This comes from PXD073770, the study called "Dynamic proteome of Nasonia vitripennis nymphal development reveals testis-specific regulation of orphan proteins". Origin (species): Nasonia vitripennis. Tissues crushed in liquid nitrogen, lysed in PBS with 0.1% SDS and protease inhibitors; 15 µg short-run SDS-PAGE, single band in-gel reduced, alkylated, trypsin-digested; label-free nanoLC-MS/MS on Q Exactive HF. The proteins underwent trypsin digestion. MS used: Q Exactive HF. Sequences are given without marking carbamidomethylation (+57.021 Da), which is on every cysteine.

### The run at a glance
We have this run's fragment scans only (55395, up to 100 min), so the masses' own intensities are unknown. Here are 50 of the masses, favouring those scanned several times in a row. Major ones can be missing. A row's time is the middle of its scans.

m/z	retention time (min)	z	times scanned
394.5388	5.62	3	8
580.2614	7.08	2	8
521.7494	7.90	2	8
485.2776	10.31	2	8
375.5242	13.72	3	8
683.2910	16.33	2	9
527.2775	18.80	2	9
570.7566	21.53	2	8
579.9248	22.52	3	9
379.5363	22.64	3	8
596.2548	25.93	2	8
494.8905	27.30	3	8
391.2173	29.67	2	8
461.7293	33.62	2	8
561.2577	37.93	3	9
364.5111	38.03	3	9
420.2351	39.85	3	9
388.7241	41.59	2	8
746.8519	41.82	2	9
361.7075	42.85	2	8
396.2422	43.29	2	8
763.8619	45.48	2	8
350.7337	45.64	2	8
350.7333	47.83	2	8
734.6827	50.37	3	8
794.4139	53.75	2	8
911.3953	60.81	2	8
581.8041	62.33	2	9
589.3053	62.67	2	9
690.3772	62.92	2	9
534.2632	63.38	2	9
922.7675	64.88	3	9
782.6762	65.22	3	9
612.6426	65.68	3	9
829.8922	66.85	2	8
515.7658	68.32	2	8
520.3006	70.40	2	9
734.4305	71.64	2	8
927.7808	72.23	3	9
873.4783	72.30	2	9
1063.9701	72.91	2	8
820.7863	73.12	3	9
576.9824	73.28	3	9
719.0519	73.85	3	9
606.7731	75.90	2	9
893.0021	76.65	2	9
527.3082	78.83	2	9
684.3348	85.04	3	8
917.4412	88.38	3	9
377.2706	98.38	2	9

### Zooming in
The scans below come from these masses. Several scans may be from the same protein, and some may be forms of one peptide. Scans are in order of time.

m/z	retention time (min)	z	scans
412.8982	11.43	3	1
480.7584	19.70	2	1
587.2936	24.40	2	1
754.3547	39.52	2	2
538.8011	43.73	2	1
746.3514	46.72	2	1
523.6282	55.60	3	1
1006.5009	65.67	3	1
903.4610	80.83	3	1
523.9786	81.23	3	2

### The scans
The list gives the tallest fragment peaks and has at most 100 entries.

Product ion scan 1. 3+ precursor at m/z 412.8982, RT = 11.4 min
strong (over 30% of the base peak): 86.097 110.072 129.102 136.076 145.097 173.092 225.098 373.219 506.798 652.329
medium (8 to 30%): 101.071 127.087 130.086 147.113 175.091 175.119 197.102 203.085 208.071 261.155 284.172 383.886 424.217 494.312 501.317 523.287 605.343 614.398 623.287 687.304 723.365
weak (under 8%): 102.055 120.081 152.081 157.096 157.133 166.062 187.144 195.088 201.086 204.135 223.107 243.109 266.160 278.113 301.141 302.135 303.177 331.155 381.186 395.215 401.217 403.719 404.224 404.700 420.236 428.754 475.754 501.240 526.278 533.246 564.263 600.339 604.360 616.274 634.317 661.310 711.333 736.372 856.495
Fragment ions: imm. L/I at 86.097, imm. Q at 101.071, imm. H at 110.072, y1 at 175.119, a2 at 197.102, b2 at 225.098, y3 at 373.219, b4 at 381.186, y10^3 at 383.886, y7-NH3^2 at 420.236, y7^2 at 428.754, y4 at 501.317, y9^2 at 506.798, y5 at 614.398, b6 at 623.287, b7 at 736.372, y7 at 856.495
Possible sequences: {"SHGVNQLKPTR": "99%"}
From: Ribosomal protein L15 (100115408, A0A7M7R3L3)

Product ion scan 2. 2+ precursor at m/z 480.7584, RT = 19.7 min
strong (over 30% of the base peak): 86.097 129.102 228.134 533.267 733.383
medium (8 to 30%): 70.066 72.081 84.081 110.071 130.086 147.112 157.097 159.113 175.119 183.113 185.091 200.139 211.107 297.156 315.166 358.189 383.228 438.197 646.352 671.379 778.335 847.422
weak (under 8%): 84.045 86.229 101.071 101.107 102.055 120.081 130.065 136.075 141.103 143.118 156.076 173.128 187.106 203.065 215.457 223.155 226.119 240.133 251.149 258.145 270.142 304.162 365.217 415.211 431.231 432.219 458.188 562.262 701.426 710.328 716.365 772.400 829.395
Fragment ions: imm. E-H2O at 84.045, imm. L/I at 86.097, imm. Q at 101.071, imm. E at 102.055, y1 at 175.119, a2 at 200.139, b2-NH3 at 211.107, b2 at 228.134, b3-H2O at 297.156, y2 at 304.162, b3 at 315.166, y6-H2O^2 at 358.189, y7-H2O^2 at 415.211, y3 at 432.219, y4 at 533.267, y5 at 646.352, y6 at 733.383, y7 at 847.422
Possible sequences: {"LNSITQER": "99%"}
From: tRNA (cytosine(34)-C(5))-methyltransferase (A0A7M7Q6Y7)

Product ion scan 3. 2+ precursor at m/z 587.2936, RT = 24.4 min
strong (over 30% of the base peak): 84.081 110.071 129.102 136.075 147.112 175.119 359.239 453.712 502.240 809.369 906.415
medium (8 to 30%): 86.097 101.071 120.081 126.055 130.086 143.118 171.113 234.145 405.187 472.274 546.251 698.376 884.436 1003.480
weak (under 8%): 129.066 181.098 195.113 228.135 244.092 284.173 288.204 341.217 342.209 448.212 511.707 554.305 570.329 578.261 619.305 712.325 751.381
Fragment ions: imm. K-NH3 at 84.081, y1-H2O at 129.102, y1-NH3 at 130.086, imm. Y at 136.075, a2 at 143.118, y1 at 147.112, b2 at 171.113, internal PP at 195.113, y2 at 234.145, y7^2 at 405.187, y8^2 at 453.712, y9^2 at 502.240, y6 at 712.325, y7 at 809.369, y8 at 906.415, y9 at 1003.480
Possible sequences: {"VAPPPGYEESK": "99%"}
From: RRM domain-containing protein (A0A7M7G434)

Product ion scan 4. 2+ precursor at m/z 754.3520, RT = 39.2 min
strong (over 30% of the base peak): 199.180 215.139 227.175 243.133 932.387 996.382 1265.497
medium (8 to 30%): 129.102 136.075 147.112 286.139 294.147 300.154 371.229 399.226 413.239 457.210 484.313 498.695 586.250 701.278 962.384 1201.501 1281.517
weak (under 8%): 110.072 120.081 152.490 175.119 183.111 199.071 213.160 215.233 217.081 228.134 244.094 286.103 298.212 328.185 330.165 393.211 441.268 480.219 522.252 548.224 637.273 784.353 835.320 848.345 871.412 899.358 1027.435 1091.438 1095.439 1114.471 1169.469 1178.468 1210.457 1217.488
Fragment ions: y1 at 175.119, a2 at 199.180, b2 at 227.175, internal ADV at 286.139, b3 at 298.212, internal LAD at 300.154, b4 at 413.239, y4 at 480.219, y9^2 at 498.695, y10^2 at 548.224, y9-CH4SO at 932.387, y9 at 996.382, y10 at 1095.439, y12 at 1281.517
Possible sequences: {"ILADVPCSGDGTM(ox)R": "90%"}
From: tRNA (cytosine(34)-C(5))-methyltransferase (A0A7M7Q6Y7)
Probable second peptide in the scan: LESSENFDEYM(ox)K/2 at m/z 754.31, with y1 at 147.112, b2 at 243.133, y2 at 294.147, b3 at 330.165, y3 at 457.210, y4 at 586.250, y5 at 701.278, y6 at 848.345, y7 at 962.384, y9 at 1178.468, y10 at 1265.497

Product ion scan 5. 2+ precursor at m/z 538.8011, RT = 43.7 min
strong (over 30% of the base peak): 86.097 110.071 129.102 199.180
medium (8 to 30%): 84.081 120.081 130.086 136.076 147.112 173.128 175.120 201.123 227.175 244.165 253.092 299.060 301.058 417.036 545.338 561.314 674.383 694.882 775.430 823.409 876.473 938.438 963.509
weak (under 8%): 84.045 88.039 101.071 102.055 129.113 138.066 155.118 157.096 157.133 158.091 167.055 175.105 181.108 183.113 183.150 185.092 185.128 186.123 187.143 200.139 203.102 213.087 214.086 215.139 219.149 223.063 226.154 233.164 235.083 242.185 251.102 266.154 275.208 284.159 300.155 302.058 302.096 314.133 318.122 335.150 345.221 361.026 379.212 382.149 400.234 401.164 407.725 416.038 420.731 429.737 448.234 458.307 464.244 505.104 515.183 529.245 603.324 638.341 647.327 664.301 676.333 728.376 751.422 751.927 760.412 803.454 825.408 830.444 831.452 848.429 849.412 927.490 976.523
Fragment ions: imm. E-H2O at 84.045, imm. L/I at 86.097, imm. E at 102.055, imm. R at 129.113, y1-NH3 at 158.091, a2 at 173.128, y1 at 175.120, b2-H2O at 183.113, b2 at 201.123, b3-H2O at 284.159, y3 at 345.221, y7-H2O^2 at 379.212, y8-H2O^2 at 429.737, y4 at 458.307, y5 at 545.338, y6 at 674.383, y7 at 775.430, y8 at 876.473, y9 at 963.509
Possible sequences: {"LSTTESLGLR": "99%"}
From: V-type proton ATPase subunit S1 (A0A7M7T987)

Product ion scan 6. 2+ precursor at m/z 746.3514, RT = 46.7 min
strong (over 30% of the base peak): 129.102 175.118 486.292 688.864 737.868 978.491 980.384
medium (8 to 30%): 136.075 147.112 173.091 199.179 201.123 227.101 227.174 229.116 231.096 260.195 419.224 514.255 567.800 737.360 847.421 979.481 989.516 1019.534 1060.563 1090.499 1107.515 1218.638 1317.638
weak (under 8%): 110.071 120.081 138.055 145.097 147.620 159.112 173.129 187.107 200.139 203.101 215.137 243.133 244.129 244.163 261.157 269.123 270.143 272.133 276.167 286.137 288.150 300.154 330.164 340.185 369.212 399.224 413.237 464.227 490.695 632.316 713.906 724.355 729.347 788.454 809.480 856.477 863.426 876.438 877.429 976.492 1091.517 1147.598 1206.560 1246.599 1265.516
Relative to scan 4, this peptide measures about 16.00 Da lighter. Recurring here: scan 4's b2, b4 and y1. Moved by the same mass, divided by the ion's charge: that scan's y4 to 464.227, y9 to 980.384, y9^2 to 490.695, y12 to 1265.516.
Fragment ions: y1 at 175.118, a2 at 199.179, b2 at 227.174, b4 at 413.237, y4 at 464.227, y9^2 at 490.695, y9 at 980.384, y12 at 1265.516
Possible sequences: {"ILADVPCSGDGTMR": "90%"}
From: tRNA (cytosine(34)-C(5))-methyltransferase (A0A7M7Q6Y7)

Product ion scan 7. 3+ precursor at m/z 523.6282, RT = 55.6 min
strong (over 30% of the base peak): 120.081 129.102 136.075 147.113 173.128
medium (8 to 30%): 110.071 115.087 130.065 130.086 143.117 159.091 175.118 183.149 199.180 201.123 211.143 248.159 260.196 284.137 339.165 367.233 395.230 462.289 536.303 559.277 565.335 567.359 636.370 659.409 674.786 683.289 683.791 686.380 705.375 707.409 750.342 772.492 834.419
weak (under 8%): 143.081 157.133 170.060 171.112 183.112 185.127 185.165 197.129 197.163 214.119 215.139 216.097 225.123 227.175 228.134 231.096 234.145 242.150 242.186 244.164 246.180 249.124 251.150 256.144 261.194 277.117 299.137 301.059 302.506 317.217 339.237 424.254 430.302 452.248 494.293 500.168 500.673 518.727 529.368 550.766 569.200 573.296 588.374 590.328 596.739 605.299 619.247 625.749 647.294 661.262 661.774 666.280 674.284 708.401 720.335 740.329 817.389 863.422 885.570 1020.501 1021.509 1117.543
Fragment ions: y1-H2O at 129.102, y1-NH3 at 130.086, y1 at 147.113, imm. W at 159.091, b2 at 242.186, y2 at 260.196, b3 at 339.237, y4 at 462.289, y9-NH3^2 at 550.766, y9^2 at 559.277, y6 at 705.375, y7-NH3 at 817.389, y7 at 834.419, y8 at 1020.501, y9 at 1117.543
Possible sequences: {"LKPLPWENETTLK": "99%"}
From: tRNA (cytosine(34)-C(5))-methyltransferase (A0A7M7Q6Y7)
Probable second peptide in the scan: SKTQQILLATQLVK/3 at m/z 524.32, with y2 at 246.180, b5 at 573.296, y6 at 659.409, b6 at 686.380, y7 at 772.492, y8 at 885.570

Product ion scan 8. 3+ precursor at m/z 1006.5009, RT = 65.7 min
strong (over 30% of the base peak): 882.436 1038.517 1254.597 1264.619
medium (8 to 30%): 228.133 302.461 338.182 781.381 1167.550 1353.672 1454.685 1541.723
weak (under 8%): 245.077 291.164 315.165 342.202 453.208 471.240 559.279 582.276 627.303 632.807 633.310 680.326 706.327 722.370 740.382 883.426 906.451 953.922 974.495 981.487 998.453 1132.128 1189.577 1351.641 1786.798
Fragment ions: b2 at 228.133, y3 at 291.164, b3 at 315.165, y12^2 at 632.807, y12^2+i at 633.310, y7 at 706.327, y9 at 906.451, y11 at 1167.550, y22^2 at 1189.577, y12 at 1264.619, y25^2 at 1351.641
Possible sequences: {"LNSPNILITNHDSSVM(ox)PNFTVTQADGSK selected as M+1": "85%"}
From: tRNA (cytosine(34)-C(5))-methyltransferase (A0A7M7Q6Y7)

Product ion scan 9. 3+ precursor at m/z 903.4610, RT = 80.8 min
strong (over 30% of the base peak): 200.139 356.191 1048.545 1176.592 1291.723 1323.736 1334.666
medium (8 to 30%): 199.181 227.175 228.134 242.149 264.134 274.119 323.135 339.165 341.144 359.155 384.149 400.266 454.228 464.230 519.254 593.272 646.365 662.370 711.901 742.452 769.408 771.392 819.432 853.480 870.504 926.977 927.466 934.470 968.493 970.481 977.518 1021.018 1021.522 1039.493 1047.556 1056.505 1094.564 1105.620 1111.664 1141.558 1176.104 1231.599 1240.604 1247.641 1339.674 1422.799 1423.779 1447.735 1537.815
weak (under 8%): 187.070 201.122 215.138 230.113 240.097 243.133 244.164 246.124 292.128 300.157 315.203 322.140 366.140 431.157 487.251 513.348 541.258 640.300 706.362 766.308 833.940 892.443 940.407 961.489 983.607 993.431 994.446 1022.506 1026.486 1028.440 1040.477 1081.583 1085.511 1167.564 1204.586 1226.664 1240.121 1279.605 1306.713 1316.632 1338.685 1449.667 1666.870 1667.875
Fragment ions: a2 at 200.139, b2 at 228.134, internal QT at 230.113, internal LQ at 242.149, y2 at 244.164, internal SW-CO at 246.124, internal QY-CO at 264.134, internal SW at 274.119, internal QY at 292.128, b3-NH3 at 339.165, internal PDQ at 341.144, b3 at 356.191, y3 at 400.266, internal WED at 431.157, internal PDQL at 454.228, y4 at 513.348, b4 at 519.254, y11^2 at 662.370, y12^2 at 711.901, y6 at 742.452, y13^2 at 769.408, y14^2 at 833.940, y7-NH3 at 853.480, y7 at 870.504, y15^2 at 926.977, y16-H2O^2 at 961.489, y16^2 at 970.481, y8 at 983.607, y17^2 at 1021.018, y17^2+i at 1021.522, b8 at 1040.477, y18^2 at 1094.564, y9 at 1111.664, y19-NH3^2 at 1167.564, y19^2 at 1176.104, y10 at 1226.664, y20-NH3^2 at 1231.599, y20^2 at 1240.121, y11-NH3 at 1306.713, y11 at 1323.736, y12 at 1422.799, y13 at 1537.815, y14 at 1666.870, y14+i at 1667.875
Possible sequences: {"NLQYFTSWEDVPDQLQTQIRPK selected as M+2": "99%"}
From: tRNA (cytosine(34)-C(5))-methyltransferase (A0A7M7Q6Y7)

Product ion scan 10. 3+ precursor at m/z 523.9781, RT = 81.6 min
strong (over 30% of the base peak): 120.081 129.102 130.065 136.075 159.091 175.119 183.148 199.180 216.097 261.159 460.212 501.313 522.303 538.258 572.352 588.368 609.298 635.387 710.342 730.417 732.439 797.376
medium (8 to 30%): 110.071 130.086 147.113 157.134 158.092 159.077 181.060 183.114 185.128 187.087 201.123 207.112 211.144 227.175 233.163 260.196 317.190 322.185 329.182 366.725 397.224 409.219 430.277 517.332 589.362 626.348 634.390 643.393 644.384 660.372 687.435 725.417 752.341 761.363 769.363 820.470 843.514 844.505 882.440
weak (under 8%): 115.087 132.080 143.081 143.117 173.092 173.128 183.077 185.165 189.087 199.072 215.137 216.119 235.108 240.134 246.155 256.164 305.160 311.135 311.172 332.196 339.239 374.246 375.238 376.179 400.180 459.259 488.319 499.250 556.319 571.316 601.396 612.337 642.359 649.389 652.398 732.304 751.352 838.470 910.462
Fragment ions: imm. F at 120.081, y1-NH3 at 158.092, imm. W at 159.091, a2 at 173.092, y1 at 175.119, b2-H2O at 183.077, b5-H2O^2 at 261.159, y2-NH3 at 305.160, y2 at 322.185, internal LKP at 339.239, y6^2 at 366.725, internal PIW at 397.224, y3 at 409.219, b8-H2O^2 at 459.259, y4 at 522.303, y9-NH3^2 at 556.319, b10-H2O^2 at 572.352, b6-H2O at 634.390, y5 at 635.387, b6 at 652.398, y6 at 732.439, b7-H2O at 820.470, b7 at 838.470
Possible sequences: {"EALKPIWPIISFR": "99%"}
From: RRM domain-containing protein (A0A7M7G434)
Probable second peptide in the scan: QFHGLADIVASAVLK/3 at m/z 523.63, with y1 at 147.113, y2 at 260.196, y5 at 517.332, y6 at 588.368, y7 at 687.435, b7 at 769.363, b8 at 882.440

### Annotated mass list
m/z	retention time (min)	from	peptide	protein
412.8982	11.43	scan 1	SHGVNQLKPTR	Ribosomal protein L15 (A0A7M7R3L3)
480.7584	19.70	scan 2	LNSITQER	tRNA (cytosine(34)-C(5))-methyltransferase (A0A7M7Q6Y7)
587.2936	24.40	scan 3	VAPPPGYEESK	RRM domain-containing protein (A0A7M7G434)
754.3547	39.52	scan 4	ILADVPCSGDGTM(ox)R	tRNA (cytosine(34)-C(5))-methyltransferase (A0A7M7Q6Y7)
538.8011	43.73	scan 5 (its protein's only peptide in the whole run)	LSTTESLGLR	V-type proton ATPase subunit S1 (A0A7M7T987) (rests on one peptide)
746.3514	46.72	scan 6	ILADVPCSGDGTMR	tRNA (cytosine(34)-C(5))-methyltransferase (A0A7M7Q6Y7)
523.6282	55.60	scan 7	LKPLPWENETTLK	tRNA (cytosine(34)-C(5))-methyltransferase (A0A7M7Q6Y7)
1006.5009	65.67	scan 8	LNSPNILITNHDSSVM(ox)PNFTVTQADGSK selected as M+1	tRNA (cytosine(34)-C(5))-methyltransferase (A0A7M7Q6Y7)
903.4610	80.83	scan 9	NLQYFTSWEDVPDQLQTQIRPK selected as M+2	tRNA (cytosine(34)-C(5))-methyltransferase (A0A7M7Q6Y7)
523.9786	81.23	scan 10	EALKPIWPIISFR	RRM domain-containing protein (A0A7M7G434)

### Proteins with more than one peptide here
- Scans 2, 4, 6, 7, 8 and 9: 5 peptides of tRNA (cytosine(34)-C(5))-methyltransferase (A0A7M7Q6Y7). These scans cover residues 236-263, 271-284, 376-397, 435-447 and 625-632 of its 737 residues.
- Scans 3 and 10: 2 peptides of RRM domain-containing protein (A0A7M7G434). These scans cover residues 640-650 and 696-708 of its 924 residues.